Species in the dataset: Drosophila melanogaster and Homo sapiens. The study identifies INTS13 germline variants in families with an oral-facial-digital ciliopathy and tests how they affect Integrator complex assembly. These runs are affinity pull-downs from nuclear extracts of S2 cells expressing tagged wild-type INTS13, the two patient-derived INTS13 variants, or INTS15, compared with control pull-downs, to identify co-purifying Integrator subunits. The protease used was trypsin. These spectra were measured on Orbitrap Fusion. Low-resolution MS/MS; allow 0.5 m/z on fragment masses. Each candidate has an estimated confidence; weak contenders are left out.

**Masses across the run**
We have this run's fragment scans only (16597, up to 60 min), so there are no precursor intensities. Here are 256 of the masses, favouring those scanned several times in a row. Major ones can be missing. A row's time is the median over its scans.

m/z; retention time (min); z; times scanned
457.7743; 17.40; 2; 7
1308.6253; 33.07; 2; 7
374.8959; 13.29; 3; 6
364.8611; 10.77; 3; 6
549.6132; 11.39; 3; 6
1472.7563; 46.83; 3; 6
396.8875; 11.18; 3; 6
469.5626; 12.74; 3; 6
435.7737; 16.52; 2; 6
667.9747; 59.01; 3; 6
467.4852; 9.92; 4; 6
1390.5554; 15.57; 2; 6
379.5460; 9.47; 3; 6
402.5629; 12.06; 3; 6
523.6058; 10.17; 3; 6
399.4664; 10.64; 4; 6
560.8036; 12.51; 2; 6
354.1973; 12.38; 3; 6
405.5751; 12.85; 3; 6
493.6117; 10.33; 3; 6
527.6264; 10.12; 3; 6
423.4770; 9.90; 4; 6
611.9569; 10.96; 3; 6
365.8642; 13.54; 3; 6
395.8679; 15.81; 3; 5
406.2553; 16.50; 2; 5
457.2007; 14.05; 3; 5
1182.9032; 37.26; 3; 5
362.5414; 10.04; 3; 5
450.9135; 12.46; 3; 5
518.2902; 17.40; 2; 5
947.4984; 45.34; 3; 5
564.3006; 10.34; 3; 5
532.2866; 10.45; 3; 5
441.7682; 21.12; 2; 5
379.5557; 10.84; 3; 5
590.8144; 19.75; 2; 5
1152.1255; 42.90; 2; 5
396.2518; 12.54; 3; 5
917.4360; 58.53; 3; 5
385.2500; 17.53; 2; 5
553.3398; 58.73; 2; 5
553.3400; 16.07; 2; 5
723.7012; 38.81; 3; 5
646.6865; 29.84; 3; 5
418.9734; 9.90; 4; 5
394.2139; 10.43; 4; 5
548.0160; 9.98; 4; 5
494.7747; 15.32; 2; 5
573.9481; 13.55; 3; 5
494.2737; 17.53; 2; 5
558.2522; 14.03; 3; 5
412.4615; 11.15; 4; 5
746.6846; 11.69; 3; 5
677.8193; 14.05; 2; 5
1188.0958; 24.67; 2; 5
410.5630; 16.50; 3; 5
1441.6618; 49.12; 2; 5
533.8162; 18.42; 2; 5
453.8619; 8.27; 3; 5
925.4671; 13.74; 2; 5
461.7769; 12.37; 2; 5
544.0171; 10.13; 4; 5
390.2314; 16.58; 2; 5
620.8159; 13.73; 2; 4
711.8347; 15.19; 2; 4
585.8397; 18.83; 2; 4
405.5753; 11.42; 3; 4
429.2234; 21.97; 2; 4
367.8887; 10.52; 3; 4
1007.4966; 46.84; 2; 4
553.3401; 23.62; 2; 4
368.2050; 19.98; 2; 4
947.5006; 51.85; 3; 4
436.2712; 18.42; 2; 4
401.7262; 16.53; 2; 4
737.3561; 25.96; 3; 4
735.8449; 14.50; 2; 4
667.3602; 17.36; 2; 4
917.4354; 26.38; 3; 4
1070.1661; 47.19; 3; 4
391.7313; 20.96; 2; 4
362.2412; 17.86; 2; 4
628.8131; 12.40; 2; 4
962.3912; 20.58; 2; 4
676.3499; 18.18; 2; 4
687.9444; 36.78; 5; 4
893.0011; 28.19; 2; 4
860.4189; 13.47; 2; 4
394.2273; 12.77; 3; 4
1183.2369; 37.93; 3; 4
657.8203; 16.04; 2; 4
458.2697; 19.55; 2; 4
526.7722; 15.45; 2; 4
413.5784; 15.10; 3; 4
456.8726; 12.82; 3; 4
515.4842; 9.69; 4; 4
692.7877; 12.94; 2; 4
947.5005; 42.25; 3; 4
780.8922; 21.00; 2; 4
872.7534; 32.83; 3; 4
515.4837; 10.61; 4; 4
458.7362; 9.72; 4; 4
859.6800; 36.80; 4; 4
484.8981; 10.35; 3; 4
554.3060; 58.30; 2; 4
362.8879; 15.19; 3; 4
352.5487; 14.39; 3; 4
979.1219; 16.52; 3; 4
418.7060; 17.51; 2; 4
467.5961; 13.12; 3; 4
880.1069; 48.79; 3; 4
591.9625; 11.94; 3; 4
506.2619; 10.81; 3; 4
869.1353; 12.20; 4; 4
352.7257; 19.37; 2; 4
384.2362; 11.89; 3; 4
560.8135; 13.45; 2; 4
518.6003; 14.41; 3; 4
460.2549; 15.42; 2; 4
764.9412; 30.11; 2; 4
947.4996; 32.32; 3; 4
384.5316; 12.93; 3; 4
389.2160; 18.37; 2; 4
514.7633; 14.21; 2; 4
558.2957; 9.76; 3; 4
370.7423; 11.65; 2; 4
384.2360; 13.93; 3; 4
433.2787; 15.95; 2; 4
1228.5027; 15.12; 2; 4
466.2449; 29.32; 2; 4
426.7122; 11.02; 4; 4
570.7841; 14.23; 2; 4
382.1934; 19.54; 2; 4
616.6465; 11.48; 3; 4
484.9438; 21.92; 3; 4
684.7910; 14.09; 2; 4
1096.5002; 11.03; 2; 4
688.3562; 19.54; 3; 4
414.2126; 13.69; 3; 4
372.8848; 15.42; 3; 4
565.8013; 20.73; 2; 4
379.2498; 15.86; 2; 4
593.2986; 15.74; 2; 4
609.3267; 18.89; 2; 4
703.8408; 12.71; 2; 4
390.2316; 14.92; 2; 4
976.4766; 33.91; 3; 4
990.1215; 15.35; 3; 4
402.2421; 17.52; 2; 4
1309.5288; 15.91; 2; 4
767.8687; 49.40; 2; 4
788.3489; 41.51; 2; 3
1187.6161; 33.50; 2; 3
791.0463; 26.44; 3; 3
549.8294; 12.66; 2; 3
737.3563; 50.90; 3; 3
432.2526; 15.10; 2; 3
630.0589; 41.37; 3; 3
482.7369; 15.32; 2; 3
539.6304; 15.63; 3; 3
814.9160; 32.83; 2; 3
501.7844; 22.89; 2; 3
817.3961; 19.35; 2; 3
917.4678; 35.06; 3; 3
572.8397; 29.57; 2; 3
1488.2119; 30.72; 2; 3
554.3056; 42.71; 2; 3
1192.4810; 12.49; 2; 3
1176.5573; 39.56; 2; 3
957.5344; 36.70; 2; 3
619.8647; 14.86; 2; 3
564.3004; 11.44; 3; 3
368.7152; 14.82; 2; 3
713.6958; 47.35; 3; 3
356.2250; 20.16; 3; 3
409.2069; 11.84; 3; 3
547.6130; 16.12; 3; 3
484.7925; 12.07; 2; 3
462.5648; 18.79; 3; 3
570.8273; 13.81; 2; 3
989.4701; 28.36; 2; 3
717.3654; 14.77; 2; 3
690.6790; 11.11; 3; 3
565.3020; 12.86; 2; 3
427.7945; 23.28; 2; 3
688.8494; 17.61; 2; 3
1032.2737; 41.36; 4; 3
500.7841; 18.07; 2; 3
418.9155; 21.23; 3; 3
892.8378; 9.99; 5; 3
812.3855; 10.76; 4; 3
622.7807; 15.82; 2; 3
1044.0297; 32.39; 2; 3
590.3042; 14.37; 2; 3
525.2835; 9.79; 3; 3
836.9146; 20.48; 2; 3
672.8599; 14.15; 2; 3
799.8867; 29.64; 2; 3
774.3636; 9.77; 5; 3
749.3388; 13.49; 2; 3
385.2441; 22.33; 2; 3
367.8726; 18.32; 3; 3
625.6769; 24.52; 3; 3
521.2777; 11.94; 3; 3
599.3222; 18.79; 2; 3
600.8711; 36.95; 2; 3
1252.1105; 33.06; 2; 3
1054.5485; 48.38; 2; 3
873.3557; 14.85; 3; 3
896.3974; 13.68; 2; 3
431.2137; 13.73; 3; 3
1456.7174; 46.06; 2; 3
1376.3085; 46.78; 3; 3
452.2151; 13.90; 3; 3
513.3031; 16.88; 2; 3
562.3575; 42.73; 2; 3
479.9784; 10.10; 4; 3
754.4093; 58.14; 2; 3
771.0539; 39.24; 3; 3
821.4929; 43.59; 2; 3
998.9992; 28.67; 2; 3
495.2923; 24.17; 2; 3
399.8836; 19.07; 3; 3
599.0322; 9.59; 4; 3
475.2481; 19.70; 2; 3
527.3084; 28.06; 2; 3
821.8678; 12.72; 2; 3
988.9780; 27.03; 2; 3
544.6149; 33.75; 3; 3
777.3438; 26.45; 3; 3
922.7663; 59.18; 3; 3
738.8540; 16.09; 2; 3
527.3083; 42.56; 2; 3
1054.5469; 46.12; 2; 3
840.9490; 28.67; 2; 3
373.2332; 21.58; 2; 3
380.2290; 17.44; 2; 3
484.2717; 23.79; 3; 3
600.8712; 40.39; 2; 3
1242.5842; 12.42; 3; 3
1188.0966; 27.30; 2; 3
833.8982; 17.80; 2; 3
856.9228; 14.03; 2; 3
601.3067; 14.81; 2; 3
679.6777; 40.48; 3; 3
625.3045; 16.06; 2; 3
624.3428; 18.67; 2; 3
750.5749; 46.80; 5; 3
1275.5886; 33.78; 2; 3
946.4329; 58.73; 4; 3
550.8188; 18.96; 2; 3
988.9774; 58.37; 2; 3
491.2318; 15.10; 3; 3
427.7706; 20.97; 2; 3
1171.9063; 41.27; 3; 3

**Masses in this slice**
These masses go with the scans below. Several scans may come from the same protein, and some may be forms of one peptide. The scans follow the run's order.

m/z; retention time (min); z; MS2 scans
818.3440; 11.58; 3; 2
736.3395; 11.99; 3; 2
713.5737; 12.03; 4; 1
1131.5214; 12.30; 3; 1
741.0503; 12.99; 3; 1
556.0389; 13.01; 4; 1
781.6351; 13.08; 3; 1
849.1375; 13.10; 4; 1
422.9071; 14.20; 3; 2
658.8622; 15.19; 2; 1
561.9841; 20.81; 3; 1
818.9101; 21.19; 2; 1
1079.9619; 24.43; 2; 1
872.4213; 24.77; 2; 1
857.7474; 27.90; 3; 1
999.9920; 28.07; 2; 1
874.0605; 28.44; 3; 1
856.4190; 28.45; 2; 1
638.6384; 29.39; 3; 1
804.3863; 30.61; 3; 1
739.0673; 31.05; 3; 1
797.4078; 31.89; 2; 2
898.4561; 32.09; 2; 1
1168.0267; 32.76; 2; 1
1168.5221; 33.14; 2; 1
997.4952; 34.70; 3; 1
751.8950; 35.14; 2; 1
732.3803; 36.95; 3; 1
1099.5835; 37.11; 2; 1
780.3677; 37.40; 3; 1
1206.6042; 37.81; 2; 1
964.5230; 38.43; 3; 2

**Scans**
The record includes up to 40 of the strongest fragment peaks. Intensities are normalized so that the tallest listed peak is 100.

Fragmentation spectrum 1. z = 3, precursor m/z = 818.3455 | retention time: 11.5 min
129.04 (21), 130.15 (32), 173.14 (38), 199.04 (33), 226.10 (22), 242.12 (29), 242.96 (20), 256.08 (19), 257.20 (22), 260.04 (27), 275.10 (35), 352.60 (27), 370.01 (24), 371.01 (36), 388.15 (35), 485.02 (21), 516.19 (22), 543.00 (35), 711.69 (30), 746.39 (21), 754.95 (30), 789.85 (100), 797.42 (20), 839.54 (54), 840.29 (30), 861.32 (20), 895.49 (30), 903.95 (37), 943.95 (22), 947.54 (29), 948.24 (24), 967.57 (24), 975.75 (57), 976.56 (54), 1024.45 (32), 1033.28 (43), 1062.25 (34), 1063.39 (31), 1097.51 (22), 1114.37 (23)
Identified fragments: y1-18 at 129.04 | b2 at 173.14 | b3-18 at 242.12 | y2-18 at 257.20 | b3 at 260.04 | y2 at 275.10 | y3 at 388.15 | b5-18 at 485.02 | y4 at 516.19 | y6 at 746.39 | y14^2 at 789.85 | b16^2 at 797.42 | y15^2 at 839.54 | y16^2 at 903.95 | y17^2 at 947.54 | y18^2 at 975.75 | b20^2 or y19^2 at 1033.28 | y9 at 1062.25 | y20^2 at 1097.51
Proposed sequence: DGSENGSEVGSNEESDNDDKIQK
Confidence: 99%

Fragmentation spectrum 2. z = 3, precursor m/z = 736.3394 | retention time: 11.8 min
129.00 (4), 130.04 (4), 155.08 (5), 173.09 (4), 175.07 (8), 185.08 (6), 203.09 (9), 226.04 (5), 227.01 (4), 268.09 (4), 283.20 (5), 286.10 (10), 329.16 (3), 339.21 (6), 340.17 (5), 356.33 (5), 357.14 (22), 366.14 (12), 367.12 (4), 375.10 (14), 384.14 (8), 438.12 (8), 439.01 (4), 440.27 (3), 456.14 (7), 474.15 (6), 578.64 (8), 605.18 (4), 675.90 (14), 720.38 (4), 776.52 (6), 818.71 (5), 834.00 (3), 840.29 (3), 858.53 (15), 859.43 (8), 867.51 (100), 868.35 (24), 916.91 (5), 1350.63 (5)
Identified fragments: y1 at 175.07 | b2-18 at 185.08 | b2 at 203.09 | b3-18 or y2-17 at 286.10 | b4-18 at 357.14 | b4 at 375.10 | b5-18 at 456.14 | y17^3 at 578.64 | y5 at 605.18 | y12^2 at 675.90 | y6 at 720.38 | y16^2 at 818.71 | y17-18^2 or b18^2 at 858.53 | y17^2 at 867.51 | y18^2 at 916.91 | y12 at 1350.63
Proposed sequence: TTTAVPGAGTPESSDDDNSTKR
Confidence: 90%

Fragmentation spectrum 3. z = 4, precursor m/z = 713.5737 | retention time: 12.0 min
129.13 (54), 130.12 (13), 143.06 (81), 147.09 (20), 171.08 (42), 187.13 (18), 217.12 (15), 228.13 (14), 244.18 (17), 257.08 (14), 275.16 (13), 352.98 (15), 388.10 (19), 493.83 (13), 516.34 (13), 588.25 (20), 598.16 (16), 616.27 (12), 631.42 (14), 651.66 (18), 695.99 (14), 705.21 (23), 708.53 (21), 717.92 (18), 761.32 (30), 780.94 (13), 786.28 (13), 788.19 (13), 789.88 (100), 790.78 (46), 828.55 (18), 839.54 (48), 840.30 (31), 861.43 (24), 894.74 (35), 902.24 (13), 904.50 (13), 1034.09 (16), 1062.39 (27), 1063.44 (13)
Against scan 1, the neutral mass is about 398.25 Da heavier. The peaks in common include that scan's y2, y3, y4, y9, y14^2 and y15^2.
Identified fragments: y1-18 at 129.13 | a2 at 143.06 | y1 at 147.09 | b2 at 171.08 | y2-18 or b5^2 at 257.08 | y2 at 275.16 | y3 at 388.10 | y4 at 516.34 | y5 at 631.42 | y12^2 at 717.92 | y13^2 or y21^3 at 761.32 | b8 at 786.28 | y14^2 at 789.88 | y15^2 at 839.54 | y24^3 at 861.43 | y9 at 1062.39 | y9+i at 1063.44
Proposed sequence: AVVKDGSEN(+0.98)GSEVGSNEESDNDDKIQK
Confidence: 70%

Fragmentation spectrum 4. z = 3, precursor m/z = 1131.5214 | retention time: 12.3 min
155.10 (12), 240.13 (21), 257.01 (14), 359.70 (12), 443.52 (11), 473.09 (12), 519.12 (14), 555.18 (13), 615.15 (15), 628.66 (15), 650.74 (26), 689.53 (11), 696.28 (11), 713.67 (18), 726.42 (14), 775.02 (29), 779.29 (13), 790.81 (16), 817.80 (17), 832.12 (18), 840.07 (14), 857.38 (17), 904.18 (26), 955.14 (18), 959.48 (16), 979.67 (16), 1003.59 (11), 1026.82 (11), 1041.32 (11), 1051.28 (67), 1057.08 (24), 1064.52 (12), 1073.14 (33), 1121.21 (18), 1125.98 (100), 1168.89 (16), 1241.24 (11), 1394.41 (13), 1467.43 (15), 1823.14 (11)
Identified fragments: b2 at 155.10 | y13^2 at 650.74 | y16^2 at 779.29 | y18^2 at 857.38 | y9 at 904.18 | y10 at 1041.32 | y33^3 at 1051.28
Proposed sequence: GPSPNTHTTGGVTNSASLVGSGNNSGHSGNANANEK
Confidence: 60%

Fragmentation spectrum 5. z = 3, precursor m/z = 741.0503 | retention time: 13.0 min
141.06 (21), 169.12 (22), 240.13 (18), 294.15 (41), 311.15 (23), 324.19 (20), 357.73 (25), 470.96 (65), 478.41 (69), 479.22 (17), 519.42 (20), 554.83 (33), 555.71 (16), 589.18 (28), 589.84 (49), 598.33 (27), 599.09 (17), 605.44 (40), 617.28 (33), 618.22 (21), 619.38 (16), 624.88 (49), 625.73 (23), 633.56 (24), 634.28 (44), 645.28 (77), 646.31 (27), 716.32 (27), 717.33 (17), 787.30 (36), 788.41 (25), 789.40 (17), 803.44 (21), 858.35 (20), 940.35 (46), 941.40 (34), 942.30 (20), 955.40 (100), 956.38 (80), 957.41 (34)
Identified fragments: b2 at 294.15 | b6^2 at 357.73 | b8^2 at 470.96 | y10^2 at 478.41 | b9^2 at 519.42 | b10^2 at 554.83 | b11-18^2 or a5 at 589.18 | b11^2 at 598.33 | b5 at 617.28 | b12-18^2 at 624.88 | b12^2 at 634.28 | y6 at 645.28 | y6+i at 646.31 | y7 at 716.32 | y8 at 787.30 | y9 at 858.35 | b8 at 940.35 | b8+i at 941.40 | y10 at 955.40
Proposed sequence: HRPPEPPEPASAPAAAPTTQAK
Confidence: 99%

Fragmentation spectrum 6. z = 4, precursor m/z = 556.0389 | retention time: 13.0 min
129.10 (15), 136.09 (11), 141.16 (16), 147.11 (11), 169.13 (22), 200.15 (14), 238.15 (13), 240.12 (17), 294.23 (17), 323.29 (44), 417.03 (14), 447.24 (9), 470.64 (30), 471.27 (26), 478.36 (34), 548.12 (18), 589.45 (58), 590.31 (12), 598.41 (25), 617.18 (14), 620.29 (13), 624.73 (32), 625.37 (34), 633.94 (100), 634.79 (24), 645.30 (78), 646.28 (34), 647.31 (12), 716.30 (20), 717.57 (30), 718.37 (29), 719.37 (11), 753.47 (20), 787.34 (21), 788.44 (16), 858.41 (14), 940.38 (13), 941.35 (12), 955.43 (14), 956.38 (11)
Same neutral mass as scan 5, at another charge and at about the same time. Shared peaks include scan 5's b11^2, b12^2, y6, y7, y8, y9, y10 and y10^2.
Identified fragments: y1-18 at 129.10 | y1 at 147.11 | y2-18 at 200.15 | b2 at 294.23 | y6^2 at 323.29 | y4 at 447.24 | b8^2 at 470.64 | y10^2 at 478.36 | y5 or y12-18^2 at 548.12 | b11-18^2 at 589.45 | b11^2 at 598.41 | b5 at 617.18 | b12-18^2 at 624.73 | b12^2 at 633.94 | y6 at 645.30 | y6+i at 646.28 | y7 at 716.30 | b14^2 at 717.57 | b15^2 at 753.47 | y8 at 787.34 | y9 at 858.41 | b8 at 940.38 | y10 at 955.43
Proposed sequence: HRPPEPPEPASAPAAAPTTQAK
Confidence: 99%

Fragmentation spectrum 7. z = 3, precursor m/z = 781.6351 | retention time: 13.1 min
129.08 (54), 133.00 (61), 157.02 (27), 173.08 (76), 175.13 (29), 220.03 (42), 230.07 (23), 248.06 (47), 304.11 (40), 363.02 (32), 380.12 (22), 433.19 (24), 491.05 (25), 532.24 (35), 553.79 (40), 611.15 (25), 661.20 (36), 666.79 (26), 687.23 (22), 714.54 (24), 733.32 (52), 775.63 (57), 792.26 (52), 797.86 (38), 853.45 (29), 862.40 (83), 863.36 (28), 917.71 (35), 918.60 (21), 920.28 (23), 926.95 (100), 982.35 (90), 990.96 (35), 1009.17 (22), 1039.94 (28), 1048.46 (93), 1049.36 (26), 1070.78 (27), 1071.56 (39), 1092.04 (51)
Identified fragments: a1 at 133.00 | y1-18 at 157.02 | y1 at 175.13 | a2 at 220.03 | b2-18 at 230.07 | b2 at 248.06 | y2 at 304.11 | b3 at 363.02 | y3 at 433.19 | b4 at 491.05 | y4 at 532.24 | y9^2 at 553.79 | y10^2 at 611.15 | y5 at 661.20 | y11-18^2 at 666.79 | y12^2 at 733.32 | p-18^3 at 775.63 | y6 at 792.26 | y13^2 at 797.86 | y14-18^2 at 853.45 | y14^2 at 862.40 | y7 at 920.28 | y15^2 at 926.95 | y16^2 at 990.96 | y17^2 at 1048.46 | y18^2 at 1092.04
Proposed sequence: C(+57.02)SDQEEEDEDGEKMEVEER
Confidence: 99%

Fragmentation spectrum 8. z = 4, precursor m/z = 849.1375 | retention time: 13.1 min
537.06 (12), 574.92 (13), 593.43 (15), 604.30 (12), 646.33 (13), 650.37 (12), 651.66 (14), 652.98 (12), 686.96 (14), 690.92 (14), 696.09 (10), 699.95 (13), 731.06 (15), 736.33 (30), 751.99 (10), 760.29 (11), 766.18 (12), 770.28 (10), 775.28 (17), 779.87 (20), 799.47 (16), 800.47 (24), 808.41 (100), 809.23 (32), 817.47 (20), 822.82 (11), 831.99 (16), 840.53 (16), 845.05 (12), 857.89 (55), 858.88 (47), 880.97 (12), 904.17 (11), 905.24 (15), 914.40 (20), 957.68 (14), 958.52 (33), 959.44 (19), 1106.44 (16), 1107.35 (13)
Identified fragments: b6-17 at 537.06 | y5 at 574.92 | y6 at 646.33 | y15^2 at 736.33 | y7 at 760.29 | y16^2 at 779.87 | y17^2 at 808.41 | b18^2 at 840.53 | y18^2 at 857.89 | y9 at 904.17 | y19^2 at 914.40 | y20^2 at 957.68 | b12 at 1106.44 | b12+i at 1107.35
Proposed sequence: GPSPNTHTTGGVTNSASLVGSGN(+0.98)NSGHSGNANANEK
Confidence: 45%
Close rivals: GPSPNTHTTGGVTNSASLVGSGNN(+0.98)SGHSGNANANEK (30%); GPSPNTHTTGGVTNSASLVGSGNNSGHSGN(+0.98)ANANEK (10%)

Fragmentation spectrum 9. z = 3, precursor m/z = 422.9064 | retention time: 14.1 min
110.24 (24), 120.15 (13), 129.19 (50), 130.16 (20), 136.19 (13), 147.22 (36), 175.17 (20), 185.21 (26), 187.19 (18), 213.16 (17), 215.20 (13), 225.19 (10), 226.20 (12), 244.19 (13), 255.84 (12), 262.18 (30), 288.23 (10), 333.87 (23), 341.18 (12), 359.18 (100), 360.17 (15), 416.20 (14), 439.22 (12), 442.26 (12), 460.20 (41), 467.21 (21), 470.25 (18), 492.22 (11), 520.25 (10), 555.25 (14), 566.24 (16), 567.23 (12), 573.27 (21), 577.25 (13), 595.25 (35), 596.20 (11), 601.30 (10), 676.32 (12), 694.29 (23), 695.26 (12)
Identified fragments: y1-18 at 129.19 | y1 at 147.22 | a2 at 187.19 | b2 at 215.20 | y2 at 262.18 | y3-18 at 341.18 | y3 at 359.18 | y3+i at 360.17 | b4 at 439.22 | y4 at 460.20 | b5-18 at 520.25 | y5-18 at 555.25 | y5 at 573.27 | y11^2 or b6-18 at 577.25 | b6 at 595.25 | b6+i at 596.20 | b7-18 at 676.32 | b7 at 694.29 | b7+i at 695.26
Proposed sequence: LTHSVGVLTPDK
Confidence: 99%

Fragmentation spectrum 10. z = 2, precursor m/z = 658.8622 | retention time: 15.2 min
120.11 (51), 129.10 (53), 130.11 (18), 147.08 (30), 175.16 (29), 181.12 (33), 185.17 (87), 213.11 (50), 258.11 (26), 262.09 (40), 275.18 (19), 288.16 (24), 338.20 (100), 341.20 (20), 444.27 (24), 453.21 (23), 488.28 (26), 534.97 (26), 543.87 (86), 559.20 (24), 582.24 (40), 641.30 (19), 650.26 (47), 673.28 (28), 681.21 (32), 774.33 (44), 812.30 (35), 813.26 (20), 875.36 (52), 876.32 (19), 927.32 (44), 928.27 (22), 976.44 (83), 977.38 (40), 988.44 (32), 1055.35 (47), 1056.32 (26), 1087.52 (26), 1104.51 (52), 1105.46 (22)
Identified fragments: y1 at 175.16 | a2 at 185.17 | b2 at 213.11 | y2 at 288.16 | b3 at 341.20 | y4 at 488.28 | y5 at 559.20 | p-18^2 at 650.26 | y6 at 673.28 | y7 at 774.33 | y8 at 875.36 | y8+i at 876.32 | y9 at 976.44 | y9+i at 977.38 | y10-17 at 1087.52 | y10 at 1104.51 | y10+i at 1105.46
Proposed sequence: VIQTTTNAAELR
Confidence: 99%

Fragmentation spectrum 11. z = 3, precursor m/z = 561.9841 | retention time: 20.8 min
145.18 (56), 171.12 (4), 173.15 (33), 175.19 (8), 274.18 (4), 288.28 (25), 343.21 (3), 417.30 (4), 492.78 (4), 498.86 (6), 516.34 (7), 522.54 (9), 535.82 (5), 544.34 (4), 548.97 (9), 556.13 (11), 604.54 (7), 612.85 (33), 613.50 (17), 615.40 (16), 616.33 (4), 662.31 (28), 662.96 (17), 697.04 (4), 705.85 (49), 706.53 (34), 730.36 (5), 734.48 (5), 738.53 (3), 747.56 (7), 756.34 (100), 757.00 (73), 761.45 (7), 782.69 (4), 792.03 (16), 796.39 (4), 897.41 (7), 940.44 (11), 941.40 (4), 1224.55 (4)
Identified fragments: a2 at 145.18 | b2 at 173.15 | y1 at 175.19 | b3 at 274.18 | y2 at 288.28 | b4-18 at 343.21 | y3 at 417.30 | y4 at 516.34 | y14-18^3 at 522.54 | y9^2 at 548.97 | p-18^3 at 556.13 | y10^2 at 612.85 | y5 at 615.40 | y5+i at 616.33 | y11^2 at 662.31 | y12-18^2 at 697.04 | y12^2 at 705.85 | y6 at 730.36 | y13-18^2 at 747.56 | y13^2 at 756.34 | y14^2 at 792.03 | y8 at 940.44 | y8+i at 941.40
Proposed sequence: TATSVQRPLDVVELR
Confidence: 99%

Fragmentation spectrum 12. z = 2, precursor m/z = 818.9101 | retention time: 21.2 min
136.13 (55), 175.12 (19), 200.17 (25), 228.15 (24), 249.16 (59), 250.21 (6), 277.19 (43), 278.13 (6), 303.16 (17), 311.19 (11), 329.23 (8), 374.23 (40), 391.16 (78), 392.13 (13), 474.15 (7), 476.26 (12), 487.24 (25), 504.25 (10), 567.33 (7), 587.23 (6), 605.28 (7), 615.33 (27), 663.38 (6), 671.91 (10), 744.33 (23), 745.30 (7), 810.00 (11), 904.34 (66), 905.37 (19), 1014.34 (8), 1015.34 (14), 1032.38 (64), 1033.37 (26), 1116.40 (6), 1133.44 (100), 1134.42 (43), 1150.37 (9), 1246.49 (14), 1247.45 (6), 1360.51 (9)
Identified fragments: y1 at 175.12 | a2 at 249.16 | b2 at 277.19 | y2 at 303.16 | y3 at 374.23 | b3 at 391.16 | b3+i at 392.13 | a4 at 476.26 | y4 or b4-17 at 487.24 | b4 at 504.25 | y9^2 at 567.33 | b5-18 at 587.23 | b5 at 605.28 | y5 at 615.33 | y11-18^2 at 671.91 | y6 at 744.33 | y6+i at 745.30 | p-18^2 at 810.00 | y7 at 904.34 | y7+i at 905.37 | y8-18 at 1014.34 | y8-17 at 1015.34 | y8 at 1032.38 | y8+i at 1033.37 | y9-17 at 1116.40 | y9 at 1133.44 | y9+i at 1134.42 | b9 at 1150.37 | y10 at 1246.49 | y10+i at 1247.45 | y11 at 1360.51
Proposed sequence: YLNLTQC(+57.02)EQLAQR
Confidence: 99%

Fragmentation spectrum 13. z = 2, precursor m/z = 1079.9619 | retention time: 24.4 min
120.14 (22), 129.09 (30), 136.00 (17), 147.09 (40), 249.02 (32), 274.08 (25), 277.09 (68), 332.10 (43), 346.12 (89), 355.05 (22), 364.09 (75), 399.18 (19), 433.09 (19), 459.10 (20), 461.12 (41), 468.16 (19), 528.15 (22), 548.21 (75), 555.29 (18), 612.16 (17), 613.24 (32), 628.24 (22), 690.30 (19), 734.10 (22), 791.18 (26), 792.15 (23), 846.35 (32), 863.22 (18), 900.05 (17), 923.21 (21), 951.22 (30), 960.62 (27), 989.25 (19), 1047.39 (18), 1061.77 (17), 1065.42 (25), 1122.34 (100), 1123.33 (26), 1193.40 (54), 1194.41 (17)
Identified fragments: y1-18 at 129.09 | y1 at 147.09 | a2 at 249.02 | b2 at 277.09 | y3 at 332.10 | b3-18 at 346.12 | b3 at 364.09 | b4-18 at 459.10 | y4 at 461.12 | y5 at 548.21 | y6 or y13^2 at 734.10 | y7 at 791.18 | y8 at 951.22 | y9-18 at 1047.39 | y9 at 1065.42 | y10 at 1122.34 | y10+i at 1123.33 | y11 at 1193.40 | y11+i at 1194.41
Proposed sequence: FESISEC(+57.02)LAGNC(+57.02)GWSEGQK
Confidence: 99%

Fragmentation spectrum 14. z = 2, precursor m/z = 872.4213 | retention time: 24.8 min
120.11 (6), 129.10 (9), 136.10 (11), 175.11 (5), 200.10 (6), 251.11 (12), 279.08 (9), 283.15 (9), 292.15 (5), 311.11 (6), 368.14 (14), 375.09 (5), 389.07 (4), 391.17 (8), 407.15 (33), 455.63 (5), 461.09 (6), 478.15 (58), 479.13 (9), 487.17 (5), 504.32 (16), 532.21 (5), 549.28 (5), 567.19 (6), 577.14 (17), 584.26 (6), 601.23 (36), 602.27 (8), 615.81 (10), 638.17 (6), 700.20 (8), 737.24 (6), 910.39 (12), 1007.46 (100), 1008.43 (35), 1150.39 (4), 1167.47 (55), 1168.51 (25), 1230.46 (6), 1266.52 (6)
Identified fragments: imm Y at 136.10 | y1 at 175.11 | a2 at 251.11 | b2 at 279.08 | y3 at 375.09 | b3-18 at 389.07 | b3 or y7^2 at 407.15 | y8^2 at 455.63 | b4-17 at 461.09 | b4 at 478.15 | b4+i at 479.13 | y4-17 at 487.17 | y9^2 or y4 at 504.32 | a5 at 549.28 | b5 at 577.14 | y5 at 601.23 | y5+i at 602.27 | y6 at 700.20 | b6 at 737.24 | y8 at 910.39 | y9 at 1007.46 | y9+i at 1008.43 | y10-17 at 1150.39 | y10 at 1167.47 | y10+i at 1168.51 | y11 at 1266.52
Proposed sequence: DYQAVC(+57.02)PPLVPEAER
Confidence: 99%

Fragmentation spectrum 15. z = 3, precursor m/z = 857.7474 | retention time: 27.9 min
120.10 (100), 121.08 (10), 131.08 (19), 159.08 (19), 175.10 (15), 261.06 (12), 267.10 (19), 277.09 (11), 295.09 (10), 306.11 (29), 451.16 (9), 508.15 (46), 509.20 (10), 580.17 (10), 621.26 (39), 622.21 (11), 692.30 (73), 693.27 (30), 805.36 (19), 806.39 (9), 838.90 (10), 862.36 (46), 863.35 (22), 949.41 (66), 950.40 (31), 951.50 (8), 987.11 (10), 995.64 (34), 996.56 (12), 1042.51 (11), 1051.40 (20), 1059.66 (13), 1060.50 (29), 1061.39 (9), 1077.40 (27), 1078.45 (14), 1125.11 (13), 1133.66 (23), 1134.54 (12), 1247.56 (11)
Identified fragments: imm F at 120.10 | a2 at 131.08 | b2 at 159.08 | y1 at 175.10 | b3 at 306.11 | y3 at 451.16 | y4 at 508.15 | y4+i at 509.20 | y5 at 621.26 | y5+i at 622.21 | y6 at 692.30 | y6+i at 693.27 | y7 at 805.36 | y7+i at 806.39 | y15^2 at 838.90 | y8 at 862.36 | y8+i at 863.35 | y9 at 949.41 | y9+i at 950.40 | y18^2 at 995.64 | y10-17 or y19^2 at 1060.50 | y10 at 1077.40 | y10+i at 1078.45 | y20^2 at 1133.66 | y12 at 1247.56
Proposed sequence: SAFFEGQQHEYGLQSGIALGFER
Confidence: 99%

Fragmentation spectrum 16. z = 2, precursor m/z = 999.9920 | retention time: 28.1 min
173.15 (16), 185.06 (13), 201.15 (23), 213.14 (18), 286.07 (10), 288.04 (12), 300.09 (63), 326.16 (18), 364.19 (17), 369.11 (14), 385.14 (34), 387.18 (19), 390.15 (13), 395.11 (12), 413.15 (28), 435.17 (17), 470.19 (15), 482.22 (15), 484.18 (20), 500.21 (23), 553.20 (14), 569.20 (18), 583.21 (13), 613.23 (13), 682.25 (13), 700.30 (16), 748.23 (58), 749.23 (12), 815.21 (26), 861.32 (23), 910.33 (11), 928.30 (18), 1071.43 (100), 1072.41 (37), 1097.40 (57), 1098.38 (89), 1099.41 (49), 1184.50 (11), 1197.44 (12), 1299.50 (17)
Identified fragments: b2 at 185.06 | b3 at 300.09 | y3 at 364.19 | a4 at 385.14 | b4-18 at 395.11 | b4 at 413.15 | y4 at 435.17 | b5-18 at 482.22 | b5 at 500.21 | b6-18 at 553.20 | b7-18 at 682.25 | b7 at 700.30 | y7 at 748.23 | y7+i at 749.23 | b8 at 815.21 | y8 at 861.32 | b9-18 at 910.33 | b9 at 928.30 | y10 at 1071.43 | y10+i at 1072.41 | y11 at 1184.50 | y12 at 1299.50
Proposed sequence: SPDISAEDLPLLGQQAC(+57.02)GK
Confidence: 99%

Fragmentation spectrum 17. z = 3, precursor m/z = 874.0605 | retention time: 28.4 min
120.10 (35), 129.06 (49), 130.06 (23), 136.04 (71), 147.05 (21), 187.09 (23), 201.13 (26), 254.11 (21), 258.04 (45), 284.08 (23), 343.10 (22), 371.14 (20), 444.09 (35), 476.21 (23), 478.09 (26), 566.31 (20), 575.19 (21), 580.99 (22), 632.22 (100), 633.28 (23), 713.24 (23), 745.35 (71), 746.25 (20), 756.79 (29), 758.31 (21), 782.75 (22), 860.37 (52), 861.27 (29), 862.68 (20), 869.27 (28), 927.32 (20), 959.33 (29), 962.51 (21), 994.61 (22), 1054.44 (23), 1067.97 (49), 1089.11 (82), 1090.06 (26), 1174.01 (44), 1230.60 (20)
Identified fragments: imm F at 120.10 | b2 or y1-18 at 129.06 | y1 at 147.05 | b3 at 258.04 | y2 at 284.08 | y3 at 371.14 | b5 at 444.09 | y14^3 at 575.19 | y6 at 713.24 | b15^2 at 758.31 | y7 at 860.37 | y7+i at 861.27 | y14^2 at 862.68 | y8 at 959.33 | y16^2 at 962.51 | y19^2 at 1089.11
Proposed sequence: AGEADPGVISEDEDEFVFDNLSHK
Confidence: 90%

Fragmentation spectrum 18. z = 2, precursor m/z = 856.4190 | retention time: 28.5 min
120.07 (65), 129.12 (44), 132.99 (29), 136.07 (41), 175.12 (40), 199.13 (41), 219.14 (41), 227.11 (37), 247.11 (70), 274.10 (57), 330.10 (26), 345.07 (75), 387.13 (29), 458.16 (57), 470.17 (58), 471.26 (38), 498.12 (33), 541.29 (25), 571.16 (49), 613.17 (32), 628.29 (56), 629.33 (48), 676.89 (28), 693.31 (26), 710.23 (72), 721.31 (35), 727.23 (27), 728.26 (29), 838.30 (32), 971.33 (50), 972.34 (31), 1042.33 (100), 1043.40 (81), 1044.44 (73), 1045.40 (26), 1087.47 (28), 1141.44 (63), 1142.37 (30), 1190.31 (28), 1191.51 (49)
Identified fragments: imm F at 120.07 | imm Y at 136.07 | y1 at 175.12 | a2 at 199.13 | b2 at 227.11 | b3 at 387.13 | b4 at 458.16 | y3 at 498.12 | y9^2 or b5 at 571.16 | y4 at 613.17 | y5-17 at 693.31 | y5 at 710.23 | y7 at 971.33 | y7+i at 972.34 | y8 at 1042.33 | y8+i at 1043.40 | y9 at 1141.44 | y9+i at 1142.37
Proposed sequence: IIC(+57.02)ALVANFPDC(+57.02)YR
Confidence: 99%

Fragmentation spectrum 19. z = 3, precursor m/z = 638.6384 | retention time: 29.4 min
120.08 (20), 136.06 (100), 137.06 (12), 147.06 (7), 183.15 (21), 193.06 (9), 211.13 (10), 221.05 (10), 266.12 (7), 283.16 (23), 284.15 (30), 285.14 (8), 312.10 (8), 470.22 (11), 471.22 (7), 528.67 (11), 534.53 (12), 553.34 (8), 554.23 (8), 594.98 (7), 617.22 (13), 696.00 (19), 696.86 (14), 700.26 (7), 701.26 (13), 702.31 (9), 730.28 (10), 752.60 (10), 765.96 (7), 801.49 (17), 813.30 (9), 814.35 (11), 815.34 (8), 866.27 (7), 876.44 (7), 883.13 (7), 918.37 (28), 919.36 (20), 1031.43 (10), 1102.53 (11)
Identified fragments: imm F at 120.08 | imm Y at 136.06 | y1 at 147.06 | a2 at 193.06 | b2 at 221.05 | y2-18 at 266.12 | y2 at 284.15 | y3 at 470.22 | y4 at 617.22 | y5 at 730.28 | y13^2 at 765.96 | b8-17 at 866.27 | y7 at 918.37 | y7+i at 919.36 | y8 at 1031.43 | y9 at 1102.53
Proposed sequence: YGYNGEQALGMLFWHK
Confidence: 99%

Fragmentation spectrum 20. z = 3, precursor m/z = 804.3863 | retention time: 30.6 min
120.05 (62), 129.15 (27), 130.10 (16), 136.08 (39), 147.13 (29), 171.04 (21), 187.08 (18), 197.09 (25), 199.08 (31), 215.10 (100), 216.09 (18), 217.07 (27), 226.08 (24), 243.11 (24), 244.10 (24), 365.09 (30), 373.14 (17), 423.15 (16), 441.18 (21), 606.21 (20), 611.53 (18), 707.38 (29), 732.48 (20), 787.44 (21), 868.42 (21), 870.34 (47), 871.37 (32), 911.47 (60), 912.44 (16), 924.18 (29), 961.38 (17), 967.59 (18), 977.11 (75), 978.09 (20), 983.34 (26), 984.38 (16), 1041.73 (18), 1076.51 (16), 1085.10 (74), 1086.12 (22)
Identified fragments: y1-18 at 129.15 | imm Y at 136.08 | y1 at 147.13 | a2 at 215.10 | b2 at 243.11 | y3 at 365.09 | b4-18 at 441.18 | y5 at 606.21 | y6 at 707.38 | y12^2 at 732.48 | y15^2 at 868.42 | y7 at 870.34 | y7+i at 871.37 | y16^2 at 911.47 | y17^2 at 977.11 | y8 at 983.34 | y8+i at 984.38 | y18^2 at 1041.73 | y19^2 at 1085.10
Proposed sequence: ELSEMSGITHDDIIYTLQSMK
Confidence: 99%

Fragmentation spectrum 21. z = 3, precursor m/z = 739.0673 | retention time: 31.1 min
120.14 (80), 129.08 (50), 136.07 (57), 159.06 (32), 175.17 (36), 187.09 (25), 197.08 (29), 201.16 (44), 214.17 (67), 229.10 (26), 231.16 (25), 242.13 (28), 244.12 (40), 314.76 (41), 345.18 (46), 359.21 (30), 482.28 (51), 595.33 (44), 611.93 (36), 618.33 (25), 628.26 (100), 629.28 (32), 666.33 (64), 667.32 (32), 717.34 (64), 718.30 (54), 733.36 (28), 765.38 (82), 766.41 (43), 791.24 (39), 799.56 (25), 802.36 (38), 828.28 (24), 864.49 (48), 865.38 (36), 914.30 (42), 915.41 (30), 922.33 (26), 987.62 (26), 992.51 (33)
Identified fragments: imm F at 120.14 | y1 at 175.17 | a2 at 214.17 | b2 at 242.13 | y3 at 345.18 | y4 at 482.28 | y5 at 595.33 | y11^2 at 611.93 | b5 at 618.33 | y6 at 666.33 | y6+i at 667.32 | y7 at 765.38 | y7+i at 766.41 | y14^2 at 799.56 | b7-18 at 828.28 | y8 at 864.49 | y16^2 at 914.30 | y17^2 at 987.62 | y9 at 992.51
Proposed sequence: QLFTQDLFTEQVVALHAVR
Confidence: 99%

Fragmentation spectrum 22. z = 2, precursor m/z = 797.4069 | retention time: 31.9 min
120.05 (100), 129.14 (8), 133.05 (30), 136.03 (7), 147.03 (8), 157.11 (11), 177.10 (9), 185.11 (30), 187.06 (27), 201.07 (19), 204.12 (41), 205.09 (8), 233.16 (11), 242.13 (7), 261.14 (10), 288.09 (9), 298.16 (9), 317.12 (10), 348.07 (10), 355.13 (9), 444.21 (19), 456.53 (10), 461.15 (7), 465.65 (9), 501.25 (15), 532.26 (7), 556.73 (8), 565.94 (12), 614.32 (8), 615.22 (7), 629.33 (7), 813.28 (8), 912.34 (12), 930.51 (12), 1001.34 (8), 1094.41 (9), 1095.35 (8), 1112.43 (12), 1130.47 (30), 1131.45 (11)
Identified fragments: imm F at 120.05 | y1 at 133.05 | a2 at 157.11 | b2 at 185.11 | y2-17 at 187.06 | y2 at 204.12 | b3 at 298.16 | y3 at 317.12 | a8 at 629.33 | b11 at 930.51 | b12 at 1001.34 | b13 at 1130.47 | b13+i at 1131.45
Proposed sequence: IALSTGGGSSVAEFLAN
Confidence: 99%

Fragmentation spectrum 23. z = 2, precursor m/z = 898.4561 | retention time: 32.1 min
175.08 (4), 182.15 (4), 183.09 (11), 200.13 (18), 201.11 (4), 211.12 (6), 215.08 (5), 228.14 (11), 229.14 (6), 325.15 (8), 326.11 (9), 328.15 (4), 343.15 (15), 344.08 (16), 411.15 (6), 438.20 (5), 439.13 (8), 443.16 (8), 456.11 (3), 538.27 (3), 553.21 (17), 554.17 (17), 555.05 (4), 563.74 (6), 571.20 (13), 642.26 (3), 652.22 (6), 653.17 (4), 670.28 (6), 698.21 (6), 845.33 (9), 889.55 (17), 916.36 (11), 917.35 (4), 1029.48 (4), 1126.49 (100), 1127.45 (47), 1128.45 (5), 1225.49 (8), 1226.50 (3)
Identified fragments: y1 at 175.08 | a2 at 200.13 | b2-17 at 211.12 | b2 at 228.14 | b3-18 at 325.15 | b3-17 at 326.11 | b3 at 343.15 | b4-18 at 438.20 | b4-17 at 439.13 | b4 at 456.11 | y4 at 538.27 | b5-18 at 553.21 | b5-17 at 554.17 | b5-17+i at 555.05 | y9^2 at 563.74 | b5 at 571.20 | a6 at 642.26 | b6-18 at 652.22 | b6 at 670.28 | y5 at 698.21 | y6 at 845.33 | p-18^2 at 889.55 | y7 at 916.36 | y7+i at 917.35 | y8 at 1029.48 | y9 at 1126.49 | y9+i at 1127.45 | y10 at 1225.49 | y10+i at 1226.50
Proposed sequence: QVDLDVPIAFC(+57.02)YTVR
Confidence: 99%

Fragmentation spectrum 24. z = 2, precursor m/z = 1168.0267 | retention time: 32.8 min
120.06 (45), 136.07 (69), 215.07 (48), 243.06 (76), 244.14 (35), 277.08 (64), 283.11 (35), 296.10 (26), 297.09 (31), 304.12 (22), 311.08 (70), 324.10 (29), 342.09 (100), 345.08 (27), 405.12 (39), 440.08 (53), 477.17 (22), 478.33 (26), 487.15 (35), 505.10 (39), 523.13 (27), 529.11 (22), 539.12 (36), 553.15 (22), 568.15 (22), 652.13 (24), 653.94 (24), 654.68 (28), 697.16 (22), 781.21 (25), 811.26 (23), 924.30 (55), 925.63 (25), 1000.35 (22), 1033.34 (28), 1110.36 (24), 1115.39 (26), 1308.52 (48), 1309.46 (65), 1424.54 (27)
Identified fragments: imm F at 120.06 | imm Y at 136.07 | a2 at 215.07 | b2 at 243.06 | y2 at 304.12 | b3-18 at 324.10 | b3 at 342.09 | y3 at 405.12 | a4 at 477.17 | b4-18 at 487.15 | b4 at 505.10 | y4 at 568.15 | b5 at 652.13 | y11^2 at 654.68 | y5 at 697.16 | b6 at 781.21 | y6 at 811.26 | y7 at 924.30 | y9 at 1110.36 | y11 at 1308.52
Proposed sequence: ELVYFEMDPTGELNEYTER
Confidence: 99%

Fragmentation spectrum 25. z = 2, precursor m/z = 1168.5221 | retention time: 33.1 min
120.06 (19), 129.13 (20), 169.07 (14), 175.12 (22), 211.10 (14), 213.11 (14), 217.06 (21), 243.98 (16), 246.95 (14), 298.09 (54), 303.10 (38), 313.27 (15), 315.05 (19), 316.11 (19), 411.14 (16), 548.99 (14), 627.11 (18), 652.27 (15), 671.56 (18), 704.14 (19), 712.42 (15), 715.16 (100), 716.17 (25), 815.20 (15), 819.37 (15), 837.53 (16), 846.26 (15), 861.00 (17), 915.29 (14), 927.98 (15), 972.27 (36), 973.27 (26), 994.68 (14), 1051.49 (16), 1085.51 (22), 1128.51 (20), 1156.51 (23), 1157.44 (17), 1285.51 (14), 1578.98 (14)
Identified fragments: y1 at 175.12 | b2 at 217.06 | y2 at 303.10 | b6-18 at 627.11 | y6 at 715.16 | y6+i at 716.17 | y15-18^2 at 837.53 | y15^2 at 846.26 | y8 at 915.29 | y9 at 972.27 | y9+i at 973.27 | y19-18^2 at 1051.49 | y10 at 1085.51 | y11 at 1156.51 | y11+i at 1157.44
Proposed sequence: SEMPAEIMC(+57.02)MALGTVPEGEQR
Confidence: 99%

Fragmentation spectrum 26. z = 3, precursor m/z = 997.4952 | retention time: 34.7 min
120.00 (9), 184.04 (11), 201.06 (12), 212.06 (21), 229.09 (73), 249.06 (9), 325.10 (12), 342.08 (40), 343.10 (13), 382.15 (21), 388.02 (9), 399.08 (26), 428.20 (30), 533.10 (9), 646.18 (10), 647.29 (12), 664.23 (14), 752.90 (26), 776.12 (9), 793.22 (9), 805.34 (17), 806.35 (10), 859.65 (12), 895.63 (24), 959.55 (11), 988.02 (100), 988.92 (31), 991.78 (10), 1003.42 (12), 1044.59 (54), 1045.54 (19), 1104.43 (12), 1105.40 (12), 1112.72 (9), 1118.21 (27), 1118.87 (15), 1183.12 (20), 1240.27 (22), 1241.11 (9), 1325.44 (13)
Identified fragments: imm F at 120.00 | a2 at 201.06 | b2-17 at 212.06 | b2 at 229.09 | b3-17 at 325.10 | b3 at 342.08 | b4-17 at 382.15 | b4 at 399.08 | y3 at 428.20 | y12^2 at 752.90 | y6 at 805.34 | y6+i at 806.35 | y15^2 at 895.63 | y16^2 at 959.55 | y17^2 at 988.02 | p-18^3 at 991.78 | y18^2 at 1044.59 | y19^2 at 1118.21 | y21^2 at 1240.27 | y23^2 at 1325.44
Proposed sequence: NNLGIDEFLGQATLPLNEMDVYDRPR
Confidence: 99%

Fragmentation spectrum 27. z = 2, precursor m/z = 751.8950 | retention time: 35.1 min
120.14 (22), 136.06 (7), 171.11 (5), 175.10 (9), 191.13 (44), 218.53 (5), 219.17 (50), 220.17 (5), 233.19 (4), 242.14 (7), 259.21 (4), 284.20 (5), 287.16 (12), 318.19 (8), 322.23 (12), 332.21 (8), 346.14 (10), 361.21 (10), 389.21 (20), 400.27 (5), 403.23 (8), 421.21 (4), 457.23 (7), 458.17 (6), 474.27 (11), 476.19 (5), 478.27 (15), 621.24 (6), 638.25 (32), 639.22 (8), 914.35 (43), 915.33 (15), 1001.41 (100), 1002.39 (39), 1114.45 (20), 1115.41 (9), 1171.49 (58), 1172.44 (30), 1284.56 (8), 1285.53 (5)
Identified fragments: imm F at 120.14 | imm Y at 136.06 | y1 at 175.10 | a2 at 191.13 | b2 at 219.17 | y2 at 322.23 | b3 at 332.21 | a4 at 361.21 | b4 at 389.21 | y3-18 at 403.23 | y3 at 421.21 | a5 at 474.27 | y4 at 478.27 | y5-17 at 621.24 | y5 at 638.25 | y5+i at 639.22 | y7 at 914.35 | y7+i at 915.33 | y8 at 1001.41 | y8+i at 1002.39 | y9 at 1114.45 | y9+i at 1115.41 | y10 at 1171.49 | y10+i at 1172.44 | y11 at 1284.56 | y11+i at 1285.53
Proposed sequence: AFLGLSYLC(+57.02)GVFR
Confidence: 99%

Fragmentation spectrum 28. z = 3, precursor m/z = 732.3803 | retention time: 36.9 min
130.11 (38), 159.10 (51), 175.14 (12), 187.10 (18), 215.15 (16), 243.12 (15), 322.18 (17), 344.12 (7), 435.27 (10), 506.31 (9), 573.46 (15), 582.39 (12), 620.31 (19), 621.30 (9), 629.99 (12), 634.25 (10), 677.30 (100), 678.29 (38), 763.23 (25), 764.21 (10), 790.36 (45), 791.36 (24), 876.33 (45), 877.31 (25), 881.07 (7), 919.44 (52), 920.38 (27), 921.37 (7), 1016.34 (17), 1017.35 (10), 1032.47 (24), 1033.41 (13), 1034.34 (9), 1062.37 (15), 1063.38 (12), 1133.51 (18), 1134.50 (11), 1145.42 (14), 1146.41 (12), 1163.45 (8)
Identified fragments: imm W at 159.10 | y1 at 175.14 | y2 at 322.18 | y3 at 435.27 | y4 at 506.31 | b10^2 at 582.39 | y5 at 620.31 | y5+i at 621.30 | b6 at 634.25 | y6 at 677.30 | y6+i at 678.29 | b7 at 763.23 | b7+i at 764.21 | y7 at 790.36 | y7+i at 791.36 | b8 at 876.33 | b8+i at 877.31 | b16^2 at 881.07 | y8 at 919.44 | y8+i at 920.38 | y9 at 1032.47 | y9+i at 1033.41 | b9 at 1062.37 | b9+i at 1063.38 | y10 at 1133.51 | y10+i at 1134.50 | b10-18 at 1145.42 | b10-18+i at 1146.41 | b10 at 1163.45
Proposed sequence: HNGPLDELWTLELGNAIFR
Confidence: 99%

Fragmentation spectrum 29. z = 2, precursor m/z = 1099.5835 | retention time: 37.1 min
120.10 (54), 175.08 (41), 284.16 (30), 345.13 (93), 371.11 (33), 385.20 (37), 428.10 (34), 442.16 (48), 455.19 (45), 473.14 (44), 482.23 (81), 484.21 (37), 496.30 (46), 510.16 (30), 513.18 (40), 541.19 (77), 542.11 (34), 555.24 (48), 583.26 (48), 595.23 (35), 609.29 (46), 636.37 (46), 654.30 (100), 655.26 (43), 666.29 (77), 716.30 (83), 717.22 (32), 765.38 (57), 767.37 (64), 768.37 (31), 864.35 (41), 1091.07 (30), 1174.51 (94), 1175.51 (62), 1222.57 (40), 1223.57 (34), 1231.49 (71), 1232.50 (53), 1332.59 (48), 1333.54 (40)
Against scan 21, the neutral mass is about 17.03 Da lighter. Shared peaks include that scan's y1, y3, y4, y5, y6, y7 and y8.
Identified fragments: imm F at 120.10 | y1 at 175.08 | y3 at 345.13 | b4-18 at 455.19 | b4 at 473.14 | y4 at 482.23 | b5-18 at 583.26 | y5 at 595.23 | y6 at 666.29 | b6 at 716.30 | b6+i at 717.22 | y7 at 765.38 | y8 at 864.35 | y11 at 1222.57 | y11+i at 1223.57
Proposed sequence: (-17.03)-QLFTQDLFTEQVVALHAVR
Confidence: 99%

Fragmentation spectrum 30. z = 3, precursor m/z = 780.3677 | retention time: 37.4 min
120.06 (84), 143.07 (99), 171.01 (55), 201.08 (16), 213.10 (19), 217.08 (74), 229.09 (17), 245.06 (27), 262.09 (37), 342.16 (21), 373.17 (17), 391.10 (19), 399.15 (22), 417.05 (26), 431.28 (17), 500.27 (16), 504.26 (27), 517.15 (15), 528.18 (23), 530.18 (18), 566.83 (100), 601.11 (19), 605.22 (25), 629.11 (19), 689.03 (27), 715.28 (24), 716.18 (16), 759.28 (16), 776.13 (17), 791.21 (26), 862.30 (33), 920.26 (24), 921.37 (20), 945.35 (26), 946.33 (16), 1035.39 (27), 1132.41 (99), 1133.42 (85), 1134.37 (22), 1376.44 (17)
Identified fragments: imm F at 120.06 | a2 at 143.07 | b2 at 171.01 | y2-17 at 245.06 | y2 at 262.09 | y3-18 at 373.17 | y3 at 391.10 | b4-18 at 399.15 | b4 at 417.05 | y4 at 504.26 | b5 at 530.18 | y9^2 at 566.83 | b6 at 601.11 | y5 at 605.22 | y11^2 at 689.03 | b7 at 715.28 | y6 at 791.21 | b8 at 862.30 | y7 at 920.26 | b9-18 at 945.35 | y8 at 1035.39 | y9 at 1132.41 | y9+i at 1133.42 | y11 at 1376.44
Proposed sequence: AVMDLANFTPFPDEWTIEDK
Confidence: 99%

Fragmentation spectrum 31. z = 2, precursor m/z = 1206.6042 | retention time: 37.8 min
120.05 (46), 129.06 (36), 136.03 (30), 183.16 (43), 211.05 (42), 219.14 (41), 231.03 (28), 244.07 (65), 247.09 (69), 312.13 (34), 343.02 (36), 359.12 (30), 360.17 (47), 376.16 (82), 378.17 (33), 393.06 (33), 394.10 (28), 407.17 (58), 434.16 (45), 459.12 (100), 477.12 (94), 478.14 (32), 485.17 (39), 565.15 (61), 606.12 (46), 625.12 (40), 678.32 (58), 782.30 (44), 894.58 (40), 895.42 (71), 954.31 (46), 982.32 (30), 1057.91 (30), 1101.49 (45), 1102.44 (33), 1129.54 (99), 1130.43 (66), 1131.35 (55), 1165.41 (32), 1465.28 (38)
Identified fragments: a2 at 219.14 | b2 at 247.09 | b3 at 376.16 | y4 at 434.16 | b4-18 at 459.12 | b4 at 477.12 | b4+i at 478.14 | y5 at 565.15 | y6 at 678.32 | y16^2 at 895.42
Proposed sequence: FVETFPILADDC(+57.02)VNILMTTGR
Confidence: 90%

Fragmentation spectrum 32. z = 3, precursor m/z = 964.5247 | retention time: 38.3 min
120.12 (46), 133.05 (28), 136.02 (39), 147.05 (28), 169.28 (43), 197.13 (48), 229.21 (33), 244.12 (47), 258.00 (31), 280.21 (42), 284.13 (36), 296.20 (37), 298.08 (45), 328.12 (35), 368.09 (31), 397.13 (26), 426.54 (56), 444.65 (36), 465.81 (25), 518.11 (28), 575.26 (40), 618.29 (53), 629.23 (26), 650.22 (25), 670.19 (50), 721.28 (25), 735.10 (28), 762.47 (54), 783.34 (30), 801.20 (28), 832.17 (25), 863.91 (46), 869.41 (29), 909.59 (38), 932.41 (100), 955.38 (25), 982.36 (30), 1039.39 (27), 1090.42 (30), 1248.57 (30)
Identified fragments: imm Y at 136.02 | y1 at 147.05 | a2 at 169.28 | b2 at 197.13 | b3 at 296.20 | b4 at 397.13 | y5 at 629.23 | b7 at 721.28 | y19^3 at 762.47 | y8 at 1039.39 | y21^2 at 1248.57
Proposed sequence: VPVTPNLN(+0.98)GTILC(+57.02)YLPVHC(+57.02)IQQLLK
Confidence: 60%
Close rivals: VPVTPNLNGTILC(+57.02)YLPVHC(+57.02)IQQLLK at M+1 (5%); VPVTPN(+0.98)LNGTILC(+57.02)YLPVHC(+57.02)IQQLLK (5%)

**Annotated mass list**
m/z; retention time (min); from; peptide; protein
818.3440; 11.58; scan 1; DGSENGSEVGSNEESDNDDKIQK; CoRest
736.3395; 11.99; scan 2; TTTAVPGAGTPESSDDDNSTKR; CoRest
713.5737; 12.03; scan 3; AVVKDGSEN(+0.98)GSEVGSNEESDNDDKIQK (uncertain); CoRest, if the peptide is right
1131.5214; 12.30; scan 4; GPSPNTHTTGGVTNSASLVGSGNNSGHSGNANANEK (uncertain); CoRest, if the peptide is right
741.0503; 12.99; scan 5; HRPPEPPEPASAPAAAPTTQAK; SD04973p (Q960E4)
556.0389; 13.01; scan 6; HRPPEPPEPASAPAAAPTTQAK; SD04973p (Q960E4)
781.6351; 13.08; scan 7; C(+57.02)SDQEEEDEDGEKMEVEER; FI03247p (C5WLU7)
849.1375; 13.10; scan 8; GPSPNTHTTGGVTNSASLVGSGN(+0.98)NSGHSGNANANEK (only a guess); CoRest, if the peptide is right
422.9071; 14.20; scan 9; LTHSVGVLTPDK; FI03247p (C5WLU7)
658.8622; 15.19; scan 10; VIQTTTNAAELR; IntS2
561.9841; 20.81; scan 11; TATSVQRPLDVVELR; FI03247p (C5WLU7)
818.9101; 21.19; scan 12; YLNLTQC(+57.02)EQLAQR; FI03247p (C5WLU7)
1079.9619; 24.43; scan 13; FESISEC(+57.02)LAGNC(+57.02)GWSEGQK; FI03247p (C5WLU7)
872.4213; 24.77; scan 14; DYQAVC(+57.02)PPLVPEAER; CoRest
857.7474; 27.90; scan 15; SAFFEGQQHEYGLQSGIALGFER; IntS2
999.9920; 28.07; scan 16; SPDISAEDLPLLGQQAC(+57.02)GK; FI03247p (C5WLU7)
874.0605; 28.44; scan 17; AGEADPGVISEDEDEFVFDNLSHK; Rip11
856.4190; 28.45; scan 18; IIC(+57.02)ALVANFPDC(+57.02)YR; IntS2
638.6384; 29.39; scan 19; YGYNGEQALGMLFWHK; CoRest
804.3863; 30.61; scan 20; ELSEMSGITHDDIIYTLQSMK; mof
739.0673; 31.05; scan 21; QLFTQDLFTEQVVALHAVR; IntS2
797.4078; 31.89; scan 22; IALSTGGGSSVAEFLAN; CoRest
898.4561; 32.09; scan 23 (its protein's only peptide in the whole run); QVDLDVPIAFC(+57.02)YTVR; Uncharacterized protein (Q9VLN9) (rests on one peptide)
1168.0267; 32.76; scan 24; ELVYFEMDPTGELNEYTER; Sf3b3
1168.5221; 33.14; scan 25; SEMPAEIMC(+57.02)MALGTVPEGEQR; Sf3b3
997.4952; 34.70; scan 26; NNLGIDEFLGQATLPLNEMDVYDRPR; Rip11
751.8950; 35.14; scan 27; AFLGLSYLC(+57.02)GVFR; FI03247p (C5WLU7)
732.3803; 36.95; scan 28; HNGPLDELWTLELGNAIFR; FI03247p (C5WLU7)
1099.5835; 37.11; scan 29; (-17.03)-QLFTQDLFTEQVVALHAVR; IntS2
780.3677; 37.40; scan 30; AVMDLANFTPFPDEWTIEDK; CoRest
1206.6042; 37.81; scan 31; FVETFPILADDC(+57.02)VNILMTTGR; IntS2
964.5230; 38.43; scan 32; VPVTPNLN(+0.98)GTILC(+57.02)YLPVHC(+57.02)IQQLLK (uncertain); IntS2, if the peptide is right

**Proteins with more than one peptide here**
- Scans 1, 2, 14, 19, 22 and 30: 6 peptides of REST corepressor (CoRest, Q59E36). These scans cover residues 56-77, 97-111, 146-161, 167-186, 245-267 and 574-590 of its 590 residues. Scans 3, 4 and 8 may belong here too.
- Scans 7, 9, 11, 12, 13, 16, 27 and 28: 8 peptides of FI03247p (CG13151-RA, C5WLU7). These scans cover residues 36-54, 141-159, 197-224, 228-246, 254-272, 352-364 and 540-551 of its 625 residues.
- Scans 10, 15, 18, 21, 29 and 31: 5 peptides of Integrator complex subunit 2 (IntS2, Q9VX31). These scans cover residues 99-121, 196-209, 317-328, 468-486 and 1031-1051 of its 1105 residues. Scan 32 may belong here too.
- Scans 17 and 26: 2 peptides of Rab11 interacting protein, isoform A (Rip11, Q9VWS3). These scans cover residues 78-103 and 235-258 of its 832 residues.
- Scans 24 and 25: 2 peptides of Splicing factor 3B subunit 3 (Sf3b3, Q9W0M7). These scans cover residues 562-601 of its 1227 residues.